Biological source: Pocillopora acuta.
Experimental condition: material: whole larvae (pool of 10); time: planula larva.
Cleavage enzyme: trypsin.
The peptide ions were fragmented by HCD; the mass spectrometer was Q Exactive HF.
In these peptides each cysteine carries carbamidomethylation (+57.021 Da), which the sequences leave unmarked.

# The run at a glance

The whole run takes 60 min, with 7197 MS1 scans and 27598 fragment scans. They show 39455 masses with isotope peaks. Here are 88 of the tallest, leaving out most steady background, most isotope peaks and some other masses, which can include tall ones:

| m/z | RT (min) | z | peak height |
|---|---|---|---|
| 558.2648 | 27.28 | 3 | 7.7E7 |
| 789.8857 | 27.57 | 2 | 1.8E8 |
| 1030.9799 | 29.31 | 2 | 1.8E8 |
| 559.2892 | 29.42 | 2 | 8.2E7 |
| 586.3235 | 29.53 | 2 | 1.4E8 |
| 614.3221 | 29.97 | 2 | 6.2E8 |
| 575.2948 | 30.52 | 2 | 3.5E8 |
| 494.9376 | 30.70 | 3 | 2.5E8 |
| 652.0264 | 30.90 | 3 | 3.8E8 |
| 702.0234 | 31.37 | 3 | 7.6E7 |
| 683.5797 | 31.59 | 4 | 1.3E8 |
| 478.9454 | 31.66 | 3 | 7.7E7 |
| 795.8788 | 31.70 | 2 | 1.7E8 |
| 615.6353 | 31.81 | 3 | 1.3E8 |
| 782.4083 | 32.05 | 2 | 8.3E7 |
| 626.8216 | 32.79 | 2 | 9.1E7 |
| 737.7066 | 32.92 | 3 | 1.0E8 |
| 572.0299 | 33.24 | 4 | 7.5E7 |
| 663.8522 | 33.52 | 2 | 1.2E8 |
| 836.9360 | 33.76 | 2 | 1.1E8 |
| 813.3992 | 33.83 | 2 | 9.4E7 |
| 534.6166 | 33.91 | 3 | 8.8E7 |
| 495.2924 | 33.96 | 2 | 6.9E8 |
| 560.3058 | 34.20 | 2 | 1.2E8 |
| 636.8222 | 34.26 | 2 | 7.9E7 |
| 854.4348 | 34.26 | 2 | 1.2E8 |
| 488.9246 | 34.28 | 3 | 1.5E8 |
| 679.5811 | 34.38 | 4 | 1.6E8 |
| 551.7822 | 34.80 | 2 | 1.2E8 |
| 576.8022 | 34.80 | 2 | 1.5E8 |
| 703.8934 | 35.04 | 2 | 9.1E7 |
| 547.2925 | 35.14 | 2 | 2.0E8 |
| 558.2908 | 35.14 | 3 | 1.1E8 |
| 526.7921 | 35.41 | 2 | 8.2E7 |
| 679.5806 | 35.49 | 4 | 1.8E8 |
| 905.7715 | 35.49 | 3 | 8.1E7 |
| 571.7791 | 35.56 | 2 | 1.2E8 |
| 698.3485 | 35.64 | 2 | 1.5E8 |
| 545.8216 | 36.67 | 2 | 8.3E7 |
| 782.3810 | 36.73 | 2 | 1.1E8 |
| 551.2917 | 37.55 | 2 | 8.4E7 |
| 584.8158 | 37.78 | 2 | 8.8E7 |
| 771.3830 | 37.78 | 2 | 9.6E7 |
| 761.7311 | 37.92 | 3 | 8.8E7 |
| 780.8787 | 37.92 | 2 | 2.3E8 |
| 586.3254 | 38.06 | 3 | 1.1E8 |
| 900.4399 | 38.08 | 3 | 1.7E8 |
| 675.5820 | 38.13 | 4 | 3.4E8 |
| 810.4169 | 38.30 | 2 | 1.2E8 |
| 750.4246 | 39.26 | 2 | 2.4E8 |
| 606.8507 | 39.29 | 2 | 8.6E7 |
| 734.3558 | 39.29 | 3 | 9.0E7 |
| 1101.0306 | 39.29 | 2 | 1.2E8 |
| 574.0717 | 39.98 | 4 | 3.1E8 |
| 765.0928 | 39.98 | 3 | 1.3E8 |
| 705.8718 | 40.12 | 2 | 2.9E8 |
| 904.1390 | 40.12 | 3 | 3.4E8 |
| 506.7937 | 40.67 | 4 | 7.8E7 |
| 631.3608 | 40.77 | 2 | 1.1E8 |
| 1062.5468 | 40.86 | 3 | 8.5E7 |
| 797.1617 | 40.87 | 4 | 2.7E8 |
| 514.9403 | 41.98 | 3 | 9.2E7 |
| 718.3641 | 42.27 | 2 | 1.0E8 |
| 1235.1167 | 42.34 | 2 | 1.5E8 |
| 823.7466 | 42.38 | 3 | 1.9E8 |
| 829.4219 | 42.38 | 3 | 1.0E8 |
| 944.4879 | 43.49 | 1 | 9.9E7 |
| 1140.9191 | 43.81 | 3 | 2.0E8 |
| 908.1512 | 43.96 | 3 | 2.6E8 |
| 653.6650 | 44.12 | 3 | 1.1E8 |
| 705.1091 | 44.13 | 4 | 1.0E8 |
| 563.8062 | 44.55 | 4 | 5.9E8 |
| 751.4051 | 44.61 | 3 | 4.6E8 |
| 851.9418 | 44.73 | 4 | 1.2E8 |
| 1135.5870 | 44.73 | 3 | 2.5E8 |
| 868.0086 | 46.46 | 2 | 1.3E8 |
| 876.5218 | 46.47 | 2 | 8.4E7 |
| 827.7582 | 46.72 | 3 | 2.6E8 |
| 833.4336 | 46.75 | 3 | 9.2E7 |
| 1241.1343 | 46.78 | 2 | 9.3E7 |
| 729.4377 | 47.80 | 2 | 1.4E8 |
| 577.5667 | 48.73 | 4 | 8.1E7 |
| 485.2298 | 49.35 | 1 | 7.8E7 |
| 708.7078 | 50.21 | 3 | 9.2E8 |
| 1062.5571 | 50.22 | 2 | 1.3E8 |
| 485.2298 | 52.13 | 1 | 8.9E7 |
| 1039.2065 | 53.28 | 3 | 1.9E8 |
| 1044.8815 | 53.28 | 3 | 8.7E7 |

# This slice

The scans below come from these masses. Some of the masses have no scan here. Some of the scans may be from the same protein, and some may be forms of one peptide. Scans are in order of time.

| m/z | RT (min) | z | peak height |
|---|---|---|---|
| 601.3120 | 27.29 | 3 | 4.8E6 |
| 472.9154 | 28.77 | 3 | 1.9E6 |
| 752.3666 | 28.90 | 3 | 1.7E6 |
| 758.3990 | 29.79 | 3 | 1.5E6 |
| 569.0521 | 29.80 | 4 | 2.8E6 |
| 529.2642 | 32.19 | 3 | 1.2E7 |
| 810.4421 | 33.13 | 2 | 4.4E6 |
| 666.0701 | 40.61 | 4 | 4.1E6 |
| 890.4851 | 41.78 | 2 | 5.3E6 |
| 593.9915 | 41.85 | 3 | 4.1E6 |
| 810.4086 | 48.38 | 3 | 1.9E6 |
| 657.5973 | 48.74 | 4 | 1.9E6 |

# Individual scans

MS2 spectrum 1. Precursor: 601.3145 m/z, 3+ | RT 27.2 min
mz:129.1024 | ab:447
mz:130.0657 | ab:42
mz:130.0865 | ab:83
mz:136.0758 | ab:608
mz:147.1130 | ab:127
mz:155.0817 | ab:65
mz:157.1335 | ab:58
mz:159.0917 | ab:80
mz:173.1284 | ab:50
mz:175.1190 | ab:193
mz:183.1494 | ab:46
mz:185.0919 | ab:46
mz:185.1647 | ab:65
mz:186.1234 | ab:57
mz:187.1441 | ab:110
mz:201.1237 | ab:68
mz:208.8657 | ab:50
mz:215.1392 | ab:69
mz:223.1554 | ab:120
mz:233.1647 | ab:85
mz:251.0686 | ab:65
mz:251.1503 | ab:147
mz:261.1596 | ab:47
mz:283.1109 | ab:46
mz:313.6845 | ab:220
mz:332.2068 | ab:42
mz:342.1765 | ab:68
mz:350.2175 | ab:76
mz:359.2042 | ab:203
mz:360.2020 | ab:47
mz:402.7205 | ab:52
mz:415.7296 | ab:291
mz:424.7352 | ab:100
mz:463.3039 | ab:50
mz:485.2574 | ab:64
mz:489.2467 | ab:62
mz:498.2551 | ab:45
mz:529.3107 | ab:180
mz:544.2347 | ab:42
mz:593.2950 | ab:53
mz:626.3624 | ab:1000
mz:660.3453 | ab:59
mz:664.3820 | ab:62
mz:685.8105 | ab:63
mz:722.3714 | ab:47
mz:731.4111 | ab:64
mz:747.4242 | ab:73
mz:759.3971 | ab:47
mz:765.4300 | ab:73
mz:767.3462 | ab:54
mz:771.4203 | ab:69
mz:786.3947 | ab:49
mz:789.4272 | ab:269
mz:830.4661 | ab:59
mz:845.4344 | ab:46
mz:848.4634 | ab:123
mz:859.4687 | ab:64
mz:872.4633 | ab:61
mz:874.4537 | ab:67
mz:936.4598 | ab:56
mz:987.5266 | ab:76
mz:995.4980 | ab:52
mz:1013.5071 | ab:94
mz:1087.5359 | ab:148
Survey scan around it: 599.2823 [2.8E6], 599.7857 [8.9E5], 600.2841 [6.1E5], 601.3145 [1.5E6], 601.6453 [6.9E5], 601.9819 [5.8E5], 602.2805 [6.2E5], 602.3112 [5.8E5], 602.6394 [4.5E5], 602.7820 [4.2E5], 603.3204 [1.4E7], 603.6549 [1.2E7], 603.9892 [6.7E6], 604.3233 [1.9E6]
Suggested sequence: HIVLSGGTTM[Oxidation]YPGLPSR (confidence 99%)
Fragment assignments: 136.0758 Y immonium | 155.0817 internal PG | 173.1284 internal LS-CO | 175.1190 y1 | 185.0919 internal PS | 201.1237 internal LS | 223.1554 a2 | 251.1503 b2 | 313.6845 y6++ | 332.2068 b3-H2O | 342.1765 y3-NH3 | 350.2175 b3 | 359.2042 y3 | 424.7352 b9-H2O++ | 463.3039 b4 | 498.2551 b10-H2O++ | 529.3107 y5 | 626.3624 y6 | 664.3820 b7 | 722.3714 b14++ | 765.4300 b8 | 771.4203 y7-H2O | 789.4272 y7 | 848.4634 b9-H2O | 872.4633 y8-CH4SO | 936.4598 y8 | 995.4980 b10-H2O | 1013.5071 b10

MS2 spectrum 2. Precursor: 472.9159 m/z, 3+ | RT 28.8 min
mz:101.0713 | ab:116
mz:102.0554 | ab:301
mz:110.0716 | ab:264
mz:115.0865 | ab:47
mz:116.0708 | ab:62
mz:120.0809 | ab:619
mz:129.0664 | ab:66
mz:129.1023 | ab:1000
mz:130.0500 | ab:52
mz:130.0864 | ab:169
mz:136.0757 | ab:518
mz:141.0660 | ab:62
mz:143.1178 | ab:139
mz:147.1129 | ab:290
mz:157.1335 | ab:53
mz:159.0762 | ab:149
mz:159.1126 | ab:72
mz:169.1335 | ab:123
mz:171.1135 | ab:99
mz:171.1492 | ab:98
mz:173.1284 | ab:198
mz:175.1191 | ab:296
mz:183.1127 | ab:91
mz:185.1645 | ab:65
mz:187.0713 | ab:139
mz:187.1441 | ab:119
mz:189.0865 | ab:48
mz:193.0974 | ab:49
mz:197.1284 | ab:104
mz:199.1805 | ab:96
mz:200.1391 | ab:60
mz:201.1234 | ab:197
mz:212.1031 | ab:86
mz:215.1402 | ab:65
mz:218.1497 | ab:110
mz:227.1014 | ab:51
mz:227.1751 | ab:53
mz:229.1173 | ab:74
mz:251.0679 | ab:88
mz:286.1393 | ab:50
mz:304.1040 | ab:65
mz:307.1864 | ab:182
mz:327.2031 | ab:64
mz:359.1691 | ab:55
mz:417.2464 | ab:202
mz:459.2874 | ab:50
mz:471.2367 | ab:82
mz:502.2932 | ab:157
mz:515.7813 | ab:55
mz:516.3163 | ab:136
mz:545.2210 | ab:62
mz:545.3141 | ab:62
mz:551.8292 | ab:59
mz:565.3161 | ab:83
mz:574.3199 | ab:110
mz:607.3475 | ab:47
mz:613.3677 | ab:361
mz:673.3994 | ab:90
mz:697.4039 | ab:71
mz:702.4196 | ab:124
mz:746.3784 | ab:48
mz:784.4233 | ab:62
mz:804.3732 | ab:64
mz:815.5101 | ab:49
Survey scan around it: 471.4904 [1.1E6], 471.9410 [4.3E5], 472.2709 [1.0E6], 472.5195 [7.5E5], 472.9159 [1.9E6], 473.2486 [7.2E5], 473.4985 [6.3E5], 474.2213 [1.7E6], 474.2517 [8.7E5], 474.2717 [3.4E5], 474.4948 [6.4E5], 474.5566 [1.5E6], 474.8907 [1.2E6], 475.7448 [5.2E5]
Suggested sequence: KMPNFGEPVLER (confidence 90%)
Fragment assignments: 102.0554 E immonium | 120.0809 F immonium | 175.1191 y1 | 307.1864 y5++ | 359.1691 internal PNF | 417.2464 y3 | 471.2367 b4 | 516.3163 y4 | 613.3677 y5 | 804.3732 b7

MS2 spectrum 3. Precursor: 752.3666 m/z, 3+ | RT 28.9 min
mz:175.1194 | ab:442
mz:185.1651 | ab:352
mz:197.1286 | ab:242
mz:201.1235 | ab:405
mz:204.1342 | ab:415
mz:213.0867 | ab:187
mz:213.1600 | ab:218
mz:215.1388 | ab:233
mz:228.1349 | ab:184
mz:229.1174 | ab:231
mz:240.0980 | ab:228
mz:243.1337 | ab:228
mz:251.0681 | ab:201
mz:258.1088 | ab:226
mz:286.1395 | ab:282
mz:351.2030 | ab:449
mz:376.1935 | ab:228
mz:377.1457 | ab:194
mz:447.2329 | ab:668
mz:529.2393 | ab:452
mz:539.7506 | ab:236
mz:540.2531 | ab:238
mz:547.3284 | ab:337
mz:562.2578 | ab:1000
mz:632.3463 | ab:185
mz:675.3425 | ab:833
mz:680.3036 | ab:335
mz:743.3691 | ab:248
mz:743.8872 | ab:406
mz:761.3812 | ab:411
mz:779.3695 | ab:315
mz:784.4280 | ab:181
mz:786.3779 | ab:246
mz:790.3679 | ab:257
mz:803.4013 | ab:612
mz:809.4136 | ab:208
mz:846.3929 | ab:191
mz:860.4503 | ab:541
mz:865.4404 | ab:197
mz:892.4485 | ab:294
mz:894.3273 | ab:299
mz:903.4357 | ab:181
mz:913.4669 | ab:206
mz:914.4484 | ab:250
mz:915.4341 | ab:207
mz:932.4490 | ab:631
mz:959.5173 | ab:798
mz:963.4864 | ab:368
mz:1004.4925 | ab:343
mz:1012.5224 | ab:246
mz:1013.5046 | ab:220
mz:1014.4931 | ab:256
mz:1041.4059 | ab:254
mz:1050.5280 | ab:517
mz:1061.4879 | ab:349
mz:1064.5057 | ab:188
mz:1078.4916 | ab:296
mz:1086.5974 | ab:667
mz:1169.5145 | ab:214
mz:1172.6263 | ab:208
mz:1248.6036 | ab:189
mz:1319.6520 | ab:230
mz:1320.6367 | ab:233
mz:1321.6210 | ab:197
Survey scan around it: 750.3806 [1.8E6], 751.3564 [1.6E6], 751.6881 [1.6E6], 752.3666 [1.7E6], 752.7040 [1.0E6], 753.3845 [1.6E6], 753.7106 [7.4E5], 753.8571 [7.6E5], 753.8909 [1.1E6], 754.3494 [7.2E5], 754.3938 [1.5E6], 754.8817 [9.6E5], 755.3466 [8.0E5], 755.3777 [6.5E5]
Suggested sequence: KYDDQEDFKPNTLNPVFGK (confidence 90%)
Fragment assignments: 204.1342 y2 | 351.2030 y3 | 547.3284 y5 | 803.4013 y14++ | 846.3929 b14-NH3++ | 903.4357 b15++ | 1041.4059 b8 | 1086.5974 y10 | 1169.5145 b9

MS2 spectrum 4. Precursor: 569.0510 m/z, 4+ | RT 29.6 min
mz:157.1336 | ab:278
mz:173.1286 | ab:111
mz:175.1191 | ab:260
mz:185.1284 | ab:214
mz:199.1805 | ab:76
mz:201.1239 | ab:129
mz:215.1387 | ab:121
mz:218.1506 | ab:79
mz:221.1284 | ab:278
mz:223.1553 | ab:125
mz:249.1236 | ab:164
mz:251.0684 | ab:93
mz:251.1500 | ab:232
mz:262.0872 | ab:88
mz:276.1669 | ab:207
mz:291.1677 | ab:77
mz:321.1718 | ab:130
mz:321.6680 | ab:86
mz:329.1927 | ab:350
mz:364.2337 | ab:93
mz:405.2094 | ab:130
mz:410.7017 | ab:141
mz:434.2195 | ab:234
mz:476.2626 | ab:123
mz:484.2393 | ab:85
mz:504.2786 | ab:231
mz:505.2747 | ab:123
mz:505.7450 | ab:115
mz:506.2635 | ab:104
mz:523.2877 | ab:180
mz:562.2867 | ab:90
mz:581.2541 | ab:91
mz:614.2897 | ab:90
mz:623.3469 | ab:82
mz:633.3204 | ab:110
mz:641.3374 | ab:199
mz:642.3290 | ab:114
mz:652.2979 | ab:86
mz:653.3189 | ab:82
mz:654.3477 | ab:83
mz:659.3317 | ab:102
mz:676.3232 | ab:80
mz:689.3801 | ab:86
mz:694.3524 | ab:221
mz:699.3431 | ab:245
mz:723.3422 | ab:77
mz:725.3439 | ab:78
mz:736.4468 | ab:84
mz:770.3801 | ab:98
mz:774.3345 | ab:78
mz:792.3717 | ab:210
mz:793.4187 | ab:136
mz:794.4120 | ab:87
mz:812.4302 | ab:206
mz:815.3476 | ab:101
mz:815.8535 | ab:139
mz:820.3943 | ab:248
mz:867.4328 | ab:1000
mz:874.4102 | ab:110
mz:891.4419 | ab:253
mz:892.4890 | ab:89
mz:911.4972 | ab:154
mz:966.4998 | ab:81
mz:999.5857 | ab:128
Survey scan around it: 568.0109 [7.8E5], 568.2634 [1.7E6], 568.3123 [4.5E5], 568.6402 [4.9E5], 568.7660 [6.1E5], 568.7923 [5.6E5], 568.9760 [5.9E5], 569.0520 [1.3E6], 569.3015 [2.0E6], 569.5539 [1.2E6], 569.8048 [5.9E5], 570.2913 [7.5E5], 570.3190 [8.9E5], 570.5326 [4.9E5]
Suggested sequence: LALHILHTFNM[Oxidation]VPEHVETR (confidence 99%)
Fragment assignments: 157.1336 a2 | 175.1191 y1 | 185.1284 b2 | 276.1669 y2 | 321.1718 y5++ | 364.2337 internal LHI | 405.2094 y3 | 434.2195 y7++ | 504.2786 y4 | 614.2897 y10++ | 641.3374 y5 | 654.3477 b11++ | 659.3317 y16+++ | 770.3801 y6 | 867.4328 y7 | 966.4998 y8

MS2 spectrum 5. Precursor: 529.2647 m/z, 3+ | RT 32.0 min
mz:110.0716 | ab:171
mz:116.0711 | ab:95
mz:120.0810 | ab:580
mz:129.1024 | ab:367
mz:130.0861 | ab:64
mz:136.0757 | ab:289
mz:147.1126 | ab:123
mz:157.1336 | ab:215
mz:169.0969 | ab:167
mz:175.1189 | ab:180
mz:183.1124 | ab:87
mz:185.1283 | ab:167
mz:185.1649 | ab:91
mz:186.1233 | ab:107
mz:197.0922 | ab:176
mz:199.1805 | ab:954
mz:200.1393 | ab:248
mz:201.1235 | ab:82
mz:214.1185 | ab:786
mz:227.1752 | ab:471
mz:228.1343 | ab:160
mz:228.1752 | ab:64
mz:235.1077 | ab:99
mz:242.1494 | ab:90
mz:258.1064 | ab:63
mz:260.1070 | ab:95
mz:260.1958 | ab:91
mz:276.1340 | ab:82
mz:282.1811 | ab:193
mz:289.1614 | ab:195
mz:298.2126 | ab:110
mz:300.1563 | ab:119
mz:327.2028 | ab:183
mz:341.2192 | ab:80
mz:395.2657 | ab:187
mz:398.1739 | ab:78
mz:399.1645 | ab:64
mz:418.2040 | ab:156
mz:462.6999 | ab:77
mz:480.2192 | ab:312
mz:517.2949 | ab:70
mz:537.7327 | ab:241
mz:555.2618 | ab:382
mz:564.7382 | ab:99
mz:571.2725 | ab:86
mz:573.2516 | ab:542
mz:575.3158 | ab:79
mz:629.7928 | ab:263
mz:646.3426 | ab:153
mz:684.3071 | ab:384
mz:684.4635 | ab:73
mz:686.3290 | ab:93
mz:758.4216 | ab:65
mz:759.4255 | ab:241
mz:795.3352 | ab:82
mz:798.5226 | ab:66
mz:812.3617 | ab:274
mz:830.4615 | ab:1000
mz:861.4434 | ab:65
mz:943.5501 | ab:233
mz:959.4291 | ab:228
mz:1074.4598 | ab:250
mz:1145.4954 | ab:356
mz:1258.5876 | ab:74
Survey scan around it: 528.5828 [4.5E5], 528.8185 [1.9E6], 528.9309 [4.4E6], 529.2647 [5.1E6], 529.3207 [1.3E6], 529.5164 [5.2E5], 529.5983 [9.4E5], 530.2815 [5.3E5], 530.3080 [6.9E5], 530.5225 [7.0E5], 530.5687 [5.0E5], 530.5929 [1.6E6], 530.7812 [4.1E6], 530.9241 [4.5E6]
Suggested sequence: VNLLADFQEHENR isolated at M+1 (confidence 90%)
Fragment assignments: 110.0716 H immonium | 120.0810 F immonium | 157.1336 internal LA-CO | 175.1189 y1 | 185.1283 internal LA | 186.1233 a2 | 197.0922 b2-NH3 | 199.1805 internal LL-CO | 200.1393 internal NL-CO | 214.1185 b2 | 227.1752 internal LL | 228.1343 internal NL | 258.1064 internal QE | 276.1340 internal FQ | 289.1614 y2 | 298.2126 internal LLA | 300.1563 internal LAD | 327.2028 b3 | 341.2192 internal NLL | 398.1739 y6-NH3++ | 418.2040 y3 | 480.2192 y7++ | 537.7327 y8++ | 555.2618 y4 | 564.7382 y9-NH3++ | 573.2516 y9++ | 629.7928 y10++ | 684.3071 y5 | 686.3290 y11++ | 795.3352 y6-NH3 | 812.3617 y6 | 959.4291 y7 | 1074.4598 y8 | 1145.4954 y9 | 1258.5876 y10

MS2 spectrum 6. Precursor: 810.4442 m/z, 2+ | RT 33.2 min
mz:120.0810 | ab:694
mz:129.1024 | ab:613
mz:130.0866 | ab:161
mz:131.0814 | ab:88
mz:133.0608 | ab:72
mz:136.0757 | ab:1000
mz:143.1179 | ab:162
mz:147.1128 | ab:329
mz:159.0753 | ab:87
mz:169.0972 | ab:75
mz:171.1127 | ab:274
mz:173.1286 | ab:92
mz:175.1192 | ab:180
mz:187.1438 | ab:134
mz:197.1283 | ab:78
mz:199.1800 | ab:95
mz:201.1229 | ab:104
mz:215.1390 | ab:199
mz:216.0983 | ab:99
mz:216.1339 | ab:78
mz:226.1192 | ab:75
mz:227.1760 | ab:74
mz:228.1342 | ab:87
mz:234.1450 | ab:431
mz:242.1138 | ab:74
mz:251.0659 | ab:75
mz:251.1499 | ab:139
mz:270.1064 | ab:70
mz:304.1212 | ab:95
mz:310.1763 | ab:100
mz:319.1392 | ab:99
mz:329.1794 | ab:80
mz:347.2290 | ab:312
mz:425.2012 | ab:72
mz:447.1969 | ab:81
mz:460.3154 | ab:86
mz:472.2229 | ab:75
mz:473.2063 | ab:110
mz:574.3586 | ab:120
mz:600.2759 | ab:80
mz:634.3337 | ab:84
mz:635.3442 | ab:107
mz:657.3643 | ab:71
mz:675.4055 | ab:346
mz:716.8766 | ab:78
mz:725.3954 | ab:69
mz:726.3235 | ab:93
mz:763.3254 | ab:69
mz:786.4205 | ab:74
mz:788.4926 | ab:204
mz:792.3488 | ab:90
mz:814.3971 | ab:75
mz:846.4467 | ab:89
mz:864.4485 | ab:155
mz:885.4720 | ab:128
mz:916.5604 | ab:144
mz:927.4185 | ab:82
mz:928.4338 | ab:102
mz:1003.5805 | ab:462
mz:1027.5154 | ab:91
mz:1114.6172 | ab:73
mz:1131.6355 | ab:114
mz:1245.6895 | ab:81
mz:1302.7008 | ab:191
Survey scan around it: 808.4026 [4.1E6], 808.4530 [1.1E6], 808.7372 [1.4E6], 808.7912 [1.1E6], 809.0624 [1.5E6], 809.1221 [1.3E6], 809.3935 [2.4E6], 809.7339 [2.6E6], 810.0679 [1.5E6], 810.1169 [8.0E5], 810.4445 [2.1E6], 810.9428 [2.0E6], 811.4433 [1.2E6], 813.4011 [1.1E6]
Suggested sequence: VAFGNQSQITNIISK (confidence 99%)
Fragment assignments: 120.0810 F immonium | 129.1024 y1-H2O | 130.0866 y1-NH3 | 143.1179 a2 | 147.1128 y1 | 171.1127 b2 | 173.1286 internal IS-CO | 187.1438 internal IT-CO | 197.1283 internal IT-H2O | 199.1800 internal II-CO | 201.1229 internal IS | 215.1390 internal IT | 216.0983 internal QS | 216.1339 y2-H2O | 227.1760 internal II | 228.1342 internal NI | 234.1450 y2 | 319.1392 internal FGN | 347.2290 y3 | 447.1969 internal FGNQ | 460.3154 y4 | 472.2229 b5-NH3 | 574.3586 y5 | 600.2759 b6-NH3 | 675.4055 y6 | 716.8766 y13-NH3++ | 725.3954 y13++ | 788.4926 y7 | 814.3971 b8-H2O | 916.5604 y8 | 1003.5805 y9 | 1114.6172 y10-NH3 | 1131.6355 y10 | 1245.6895 y11 | 1302.7008 y12

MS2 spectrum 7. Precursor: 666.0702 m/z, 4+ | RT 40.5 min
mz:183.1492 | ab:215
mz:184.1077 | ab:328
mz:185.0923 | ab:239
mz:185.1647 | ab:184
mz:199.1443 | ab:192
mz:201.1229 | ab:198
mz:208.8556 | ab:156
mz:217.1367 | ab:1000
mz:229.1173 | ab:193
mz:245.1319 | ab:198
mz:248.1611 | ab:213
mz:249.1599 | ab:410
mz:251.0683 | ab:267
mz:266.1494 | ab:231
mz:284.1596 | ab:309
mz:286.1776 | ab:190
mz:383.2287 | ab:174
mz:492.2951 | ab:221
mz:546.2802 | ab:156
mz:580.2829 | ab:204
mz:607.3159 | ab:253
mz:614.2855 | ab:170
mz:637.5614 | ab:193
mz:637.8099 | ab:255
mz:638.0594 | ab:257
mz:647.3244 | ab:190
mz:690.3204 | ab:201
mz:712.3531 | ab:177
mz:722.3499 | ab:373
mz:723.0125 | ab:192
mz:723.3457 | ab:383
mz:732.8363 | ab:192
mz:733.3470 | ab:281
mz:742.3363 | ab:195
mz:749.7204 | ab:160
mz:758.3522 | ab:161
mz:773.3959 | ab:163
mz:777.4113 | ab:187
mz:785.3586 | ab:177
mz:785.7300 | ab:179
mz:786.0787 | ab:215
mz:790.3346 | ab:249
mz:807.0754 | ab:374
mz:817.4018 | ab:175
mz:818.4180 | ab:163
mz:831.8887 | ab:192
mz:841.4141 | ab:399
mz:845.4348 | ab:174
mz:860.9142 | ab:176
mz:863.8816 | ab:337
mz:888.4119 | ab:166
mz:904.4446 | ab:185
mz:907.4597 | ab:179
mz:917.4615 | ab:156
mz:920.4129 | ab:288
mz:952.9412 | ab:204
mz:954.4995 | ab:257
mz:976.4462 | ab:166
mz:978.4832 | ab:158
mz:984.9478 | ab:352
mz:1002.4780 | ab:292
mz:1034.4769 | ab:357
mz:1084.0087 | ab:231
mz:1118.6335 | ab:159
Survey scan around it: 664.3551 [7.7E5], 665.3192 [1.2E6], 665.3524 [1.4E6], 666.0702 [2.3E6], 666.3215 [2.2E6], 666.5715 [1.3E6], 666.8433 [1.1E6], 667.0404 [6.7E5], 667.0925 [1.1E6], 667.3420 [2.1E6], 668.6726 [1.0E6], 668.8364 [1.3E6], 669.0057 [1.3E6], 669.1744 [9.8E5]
Suggested sequence: NPPSVVVELFDHDTGM[Oxidation]GKDDFLGR (confidence 99%)
Fragment assignments: 184.1077 a2 | 266.1494 internal PSV-H2O | 284.1596 internal PSV | 286.1776 internal SVV | 383.2287 internal PSVV | 492.2951 y4 | 607.3159 y5 | 637.5614 y23++++ | 637.8099 y23++++ iso1 | 638.0594 y23++++ iso2 | 647.3244 b18+++ | 722.3499 y6 | 723.0125 y19+++ | 723.3457 y19+++ iso1 | 732.8363 y13++ | 758.3522 y14-CH4SO++ | 790.3346 y14++ | 817.4018 y22+++ | 863.8816 y15++ | 907.4597 y8 | 920.4129 y16++ | 952.9412 y17-CH4SO++ | 976.4462 y17-NH3++ | 984.9478 y17++ | 1002.4780 y18-CH4SO++ | 1034.4769 y18++ | 1084.0087 y19++

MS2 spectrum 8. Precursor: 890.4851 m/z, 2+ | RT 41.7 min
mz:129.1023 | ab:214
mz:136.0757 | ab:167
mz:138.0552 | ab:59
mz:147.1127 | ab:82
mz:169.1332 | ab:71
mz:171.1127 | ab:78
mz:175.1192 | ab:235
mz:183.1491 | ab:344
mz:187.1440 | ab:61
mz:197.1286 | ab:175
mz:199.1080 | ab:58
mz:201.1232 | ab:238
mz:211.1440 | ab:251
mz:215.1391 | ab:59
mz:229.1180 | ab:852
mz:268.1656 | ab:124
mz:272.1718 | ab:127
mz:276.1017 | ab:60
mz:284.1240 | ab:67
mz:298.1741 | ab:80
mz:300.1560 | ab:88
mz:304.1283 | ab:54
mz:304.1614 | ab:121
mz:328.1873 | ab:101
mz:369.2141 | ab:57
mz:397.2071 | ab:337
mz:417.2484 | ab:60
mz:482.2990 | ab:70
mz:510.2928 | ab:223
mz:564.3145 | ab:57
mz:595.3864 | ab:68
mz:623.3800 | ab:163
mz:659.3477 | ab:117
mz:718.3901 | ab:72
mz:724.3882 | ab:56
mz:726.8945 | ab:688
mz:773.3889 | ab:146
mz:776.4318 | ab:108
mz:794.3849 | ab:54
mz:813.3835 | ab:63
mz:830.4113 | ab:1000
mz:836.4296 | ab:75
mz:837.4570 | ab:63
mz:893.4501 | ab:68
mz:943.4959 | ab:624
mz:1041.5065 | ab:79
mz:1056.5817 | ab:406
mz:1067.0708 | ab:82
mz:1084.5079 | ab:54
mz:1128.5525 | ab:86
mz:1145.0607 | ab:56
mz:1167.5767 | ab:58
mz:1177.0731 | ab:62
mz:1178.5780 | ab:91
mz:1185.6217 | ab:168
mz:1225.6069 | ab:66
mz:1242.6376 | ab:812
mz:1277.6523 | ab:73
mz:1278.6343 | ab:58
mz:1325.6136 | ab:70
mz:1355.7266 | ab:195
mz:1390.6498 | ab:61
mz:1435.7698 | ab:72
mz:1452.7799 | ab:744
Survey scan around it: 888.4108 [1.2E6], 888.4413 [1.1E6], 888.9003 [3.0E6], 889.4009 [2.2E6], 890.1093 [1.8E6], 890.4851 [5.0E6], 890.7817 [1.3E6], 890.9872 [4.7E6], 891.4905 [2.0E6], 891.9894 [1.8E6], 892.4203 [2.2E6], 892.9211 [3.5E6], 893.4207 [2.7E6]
Suggested sequence: VEVPLGELLGNNQIER (confidence 99%)
Fragment assignments: 169.1332 internal VP-CO | 171.1127 internal LG | 175.1192 y1 | 183.1491 internal PL-CO | 197.1286 internal VP | 201.1232 a2 | 211.1440 internal PL | 229.1180 b2 | 268.1656 internal PLG | 300.1560 internal LGE | 304.1614 y2 | 328.1873 b3 | 397.2071 internal PLGE | 417.2484 y3 | 510.2928 internal PLGEL | 623.3800 internal PLGELL | 659.3477 y5 | 724.3882 b7 | 726.8945 y13++ | 773.3889 y6 | 776.4318 y14++ | 813.3835 y7-NH3 | 830.4113 y7 | 943.4959 y8 | 1056.5817 y9 | 1185.6217 y10 | 1225.6069 y11-NH3 | 1242.6376 y11 | 1355.7266 y12 | 1452.7799 y13

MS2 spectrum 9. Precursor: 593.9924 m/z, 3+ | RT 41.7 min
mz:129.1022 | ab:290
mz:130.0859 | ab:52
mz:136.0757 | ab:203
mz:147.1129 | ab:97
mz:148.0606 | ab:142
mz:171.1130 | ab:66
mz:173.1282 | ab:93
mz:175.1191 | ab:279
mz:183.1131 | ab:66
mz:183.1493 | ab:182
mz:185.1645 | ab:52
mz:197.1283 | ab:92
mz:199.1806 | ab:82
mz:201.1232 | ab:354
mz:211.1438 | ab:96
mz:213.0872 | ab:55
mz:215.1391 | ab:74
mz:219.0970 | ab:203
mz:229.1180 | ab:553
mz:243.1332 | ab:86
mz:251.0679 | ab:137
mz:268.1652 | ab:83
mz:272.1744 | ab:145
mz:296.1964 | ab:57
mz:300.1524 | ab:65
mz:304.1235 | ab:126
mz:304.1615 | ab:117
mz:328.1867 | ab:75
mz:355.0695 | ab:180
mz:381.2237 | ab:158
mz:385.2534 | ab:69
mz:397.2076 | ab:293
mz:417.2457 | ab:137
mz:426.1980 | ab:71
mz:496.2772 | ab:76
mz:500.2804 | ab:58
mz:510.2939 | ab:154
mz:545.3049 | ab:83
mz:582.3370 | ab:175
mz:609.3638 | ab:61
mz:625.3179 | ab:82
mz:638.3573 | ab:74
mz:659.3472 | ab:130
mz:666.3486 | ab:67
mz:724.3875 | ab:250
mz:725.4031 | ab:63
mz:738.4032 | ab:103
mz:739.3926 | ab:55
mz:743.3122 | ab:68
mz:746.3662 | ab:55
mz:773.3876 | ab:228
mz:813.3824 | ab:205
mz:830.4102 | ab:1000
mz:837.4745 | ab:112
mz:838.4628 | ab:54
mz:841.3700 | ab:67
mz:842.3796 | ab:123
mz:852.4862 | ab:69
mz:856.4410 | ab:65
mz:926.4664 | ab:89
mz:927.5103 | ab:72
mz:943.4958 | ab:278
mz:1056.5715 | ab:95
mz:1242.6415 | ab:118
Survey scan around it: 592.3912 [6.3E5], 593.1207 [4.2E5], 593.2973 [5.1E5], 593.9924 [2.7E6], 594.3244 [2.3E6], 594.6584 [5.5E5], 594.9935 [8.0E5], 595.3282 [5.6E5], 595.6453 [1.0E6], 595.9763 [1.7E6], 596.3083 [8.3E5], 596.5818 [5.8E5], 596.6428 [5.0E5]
The same neutral mass as scan 8, in a different charge state and at about the same time. Shared peaks include that scan's y2, y3, y5, y6, y7, y8, y9 and y11.
Suggested sequence: VEVPLGELLGNNQIER (confidence 99%)
Fragment assignments: 171.1130 internal LG | 175.1191 y1 | 183.1493 internal PL-CO | 197.1283 internal VP | 201.1232 a2 | 211.1438 internal PL | 215.1391 internal EL-CO | 229.1180 b2 | 243.1332 internal EL | 268.1652 internal PLG | 304.1615 y2 | 328.1867 b3 | 397.2076 internal PLGE | 417.2457 y3 | 510.2939 internal PLGEL | 545.3049 y4 | 659.3472 y5 | 724.3875 b7 | 773.3876 y6 | 813.3824 y7-NH3 | 830.4102 y7 | 837.4745 b8 | 926.4664 y8-NH3 | 943.4958 y8 | 1056.5715 y9 | 1242.6415 y11

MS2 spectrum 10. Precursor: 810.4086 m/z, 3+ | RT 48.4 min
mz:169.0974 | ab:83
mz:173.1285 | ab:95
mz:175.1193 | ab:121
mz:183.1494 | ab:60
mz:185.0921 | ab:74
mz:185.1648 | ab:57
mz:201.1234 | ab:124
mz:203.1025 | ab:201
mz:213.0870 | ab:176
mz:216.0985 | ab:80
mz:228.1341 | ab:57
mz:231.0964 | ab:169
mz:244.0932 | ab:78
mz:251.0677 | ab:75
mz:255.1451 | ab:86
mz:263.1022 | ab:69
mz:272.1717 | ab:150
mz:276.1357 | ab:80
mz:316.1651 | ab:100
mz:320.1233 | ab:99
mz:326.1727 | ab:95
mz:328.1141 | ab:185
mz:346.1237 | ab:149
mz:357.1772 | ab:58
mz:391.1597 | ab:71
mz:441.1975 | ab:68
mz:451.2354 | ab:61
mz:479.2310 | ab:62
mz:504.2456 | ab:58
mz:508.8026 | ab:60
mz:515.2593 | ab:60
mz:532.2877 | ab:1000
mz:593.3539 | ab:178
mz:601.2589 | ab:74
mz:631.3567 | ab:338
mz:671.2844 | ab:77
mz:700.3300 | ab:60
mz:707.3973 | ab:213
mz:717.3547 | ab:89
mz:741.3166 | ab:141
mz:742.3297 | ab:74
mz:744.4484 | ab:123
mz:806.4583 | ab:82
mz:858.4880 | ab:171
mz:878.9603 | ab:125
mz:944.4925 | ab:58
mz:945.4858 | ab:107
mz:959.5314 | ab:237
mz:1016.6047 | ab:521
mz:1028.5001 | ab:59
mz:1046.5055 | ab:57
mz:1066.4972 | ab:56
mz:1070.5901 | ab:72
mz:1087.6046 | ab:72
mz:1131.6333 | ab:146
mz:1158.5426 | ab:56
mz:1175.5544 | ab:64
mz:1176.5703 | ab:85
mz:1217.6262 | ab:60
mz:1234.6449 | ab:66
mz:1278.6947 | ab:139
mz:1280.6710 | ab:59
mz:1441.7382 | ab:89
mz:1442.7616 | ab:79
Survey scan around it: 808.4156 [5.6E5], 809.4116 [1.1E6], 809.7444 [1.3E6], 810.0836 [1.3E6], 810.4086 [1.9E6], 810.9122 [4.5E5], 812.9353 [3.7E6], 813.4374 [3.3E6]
Suggested sequence: TEDPDLPAFYFDPLVNPIAHR isolated at M+2 (confidence 99%)
Fragment assignments: 175.1193 y1 | 203.1025 a2 | 213.0870 b2-H2O | 231.0964 b2 | 316.1651 internal PAF | 326.1727 internal PDL | 328.1141 b3-H2O | 346.1237 b3 | 441.1975 internal DPDL | 479.2310 internal PAFY | 508.8026 y9++ | 593.3539 y5 | 671.2844 b6 | 707.3973 y6 | 806.4583 y7 | 878.9603 y15++ | 1016.6047 y9 | 1131.6333 y10 | 1278.6947 y11 | 1441.7382 y12

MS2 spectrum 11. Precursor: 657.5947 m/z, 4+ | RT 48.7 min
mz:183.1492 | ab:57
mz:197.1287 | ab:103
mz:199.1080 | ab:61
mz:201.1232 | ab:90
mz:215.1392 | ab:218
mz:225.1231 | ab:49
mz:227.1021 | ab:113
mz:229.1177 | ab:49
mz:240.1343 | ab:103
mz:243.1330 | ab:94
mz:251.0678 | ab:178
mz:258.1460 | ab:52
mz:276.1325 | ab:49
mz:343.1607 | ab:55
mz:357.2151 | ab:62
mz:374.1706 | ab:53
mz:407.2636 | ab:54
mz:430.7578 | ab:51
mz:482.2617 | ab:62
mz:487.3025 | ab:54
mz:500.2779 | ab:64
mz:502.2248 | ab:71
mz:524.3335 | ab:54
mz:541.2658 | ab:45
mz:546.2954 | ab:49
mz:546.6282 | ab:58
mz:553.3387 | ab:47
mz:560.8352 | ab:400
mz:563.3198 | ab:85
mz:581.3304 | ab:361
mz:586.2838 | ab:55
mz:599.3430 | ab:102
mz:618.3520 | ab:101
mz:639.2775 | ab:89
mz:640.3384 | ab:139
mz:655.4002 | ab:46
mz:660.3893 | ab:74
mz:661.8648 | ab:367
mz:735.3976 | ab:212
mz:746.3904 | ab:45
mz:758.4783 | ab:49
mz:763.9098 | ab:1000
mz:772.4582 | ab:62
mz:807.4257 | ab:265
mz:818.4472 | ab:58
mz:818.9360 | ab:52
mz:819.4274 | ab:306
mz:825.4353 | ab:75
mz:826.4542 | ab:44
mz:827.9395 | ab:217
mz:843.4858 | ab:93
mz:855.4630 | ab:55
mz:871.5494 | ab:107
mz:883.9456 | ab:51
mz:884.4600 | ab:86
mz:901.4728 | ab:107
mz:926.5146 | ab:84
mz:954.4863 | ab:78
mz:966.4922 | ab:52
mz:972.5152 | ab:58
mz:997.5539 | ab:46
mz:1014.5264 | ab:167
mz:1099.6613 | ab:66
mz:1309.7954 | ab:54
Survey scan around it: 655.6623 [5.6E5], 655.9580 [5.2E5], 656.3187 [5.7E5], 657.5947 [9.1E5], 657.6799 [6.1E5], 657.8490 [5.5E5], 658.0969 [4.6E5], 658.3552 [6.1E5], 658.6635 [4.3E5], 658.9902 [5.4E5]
Suggested sequence: ELEKVPEFQGFSDFLATFPLRR isolated at M+1 (confidence 99%)
Fragment assignments: 197.1287 internal VP | 199.1080 internal PE-CO | 215.1392 a2 | 225.1231 b2-H2O | 227.1021 internal PE | 240.1343 internal EK-H2O | 243.1330 b2 | 258.1460 internal EK | 276.1325 internal FQ | 357.2151 internal EKV | 374.1706 internal PEF | 430.7578 y7++ | 482.2617 b4-H2O | 487.3025 y8++ | 500.2779 b4 | 524.3335 y4-NH3 | 560.8352 y9++ | 581.3304 b5-H2O | 599.3430 b5 | 618.3520 y10++ | 661.8648 y11++ | 735.3976 y12++ | 763.9098 y13++ | 772.4582 y6-NH3 | 807.4257 b7-H2O | 818.9360 y14-H2O++ | 819.4274 y14-NH3++ | 825.4353 b7 | 827.9395 y14++ | 843.4858 y7-NH3 | 883.9456 b15++ | 901.4728 y15++ | 954.4863 b8-H2O | 972.5152 b8 | 1014.5264 y17++

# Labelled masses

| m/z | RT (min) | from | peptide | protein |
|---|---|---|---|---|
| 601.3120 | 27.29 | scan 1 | HIVLSGGTTM[Oxidation]YPGLPSR | Uncharacterized protein (A0A3M6THH7) |
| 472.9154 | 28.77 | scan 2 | KMPNFGEPVLER | a variant or close relative of C2 domain-containing protein (A0A3M6UWR1) |
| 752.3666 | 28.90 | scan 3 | KYDDQEDFKPNTLNPVFGK | C2 domain-containing protein (A0A3M6UWR1) |
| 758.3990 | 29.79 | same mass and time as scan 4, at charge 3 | LALHILHTFNM[Oxidation]VPEHVETR | C2 domain-containing protein (A0A3M6UWR1) |
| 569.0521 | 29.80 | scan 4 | LALHILHTFNM[Oxidation]VPEHVETR | C2 domain-containing protein (A0A3M6UWR1) |
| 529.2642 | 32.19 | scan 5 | VNLLADFQEHENR isolated at M+1 | MACPF domain-containing protein (A0AAU9VUM5) |
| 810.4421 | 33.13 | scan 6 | VAFGNQSQITNIISK | C2 domain-containing protein (A0A3M6UWR1) |
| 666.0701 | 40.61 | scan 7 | NPPSVVVELFDHDTGM[Oxidation]GKDDFLGR | C2 domain-containing protein (A0A3M6UWR1) |
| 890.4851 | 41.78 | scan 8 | VEVPLGELLGNNQIER | C2 domain-containing protein (A0A3M6UWR1) |
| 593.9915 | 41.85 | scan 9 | VEVPLGELLGNNQIER | C2 domain-containing protein (A0A3M6UWR1) |
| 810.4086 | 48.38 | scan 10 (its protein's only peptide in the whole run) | TEDPDLPAFYFDPLVNPIAHR isolated at M+2 | MPN domain-containing protein (A0A3M6UCM8) (rests on one peptide) |
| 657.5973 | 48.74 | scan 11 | ELEKVPEFQGFSDFLATFPLRR isolated at M+1 | C2 domain-containing protein (A0A3M6UWR1) |

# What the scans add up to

- Scans 2, 3, 4, 6, 7, 8, 9 and 11: 7 peptides of C2 domain-containing protein (pdam_00006781, A0A3M6UWR1, Pocillopora damicornis) or of its close relatives.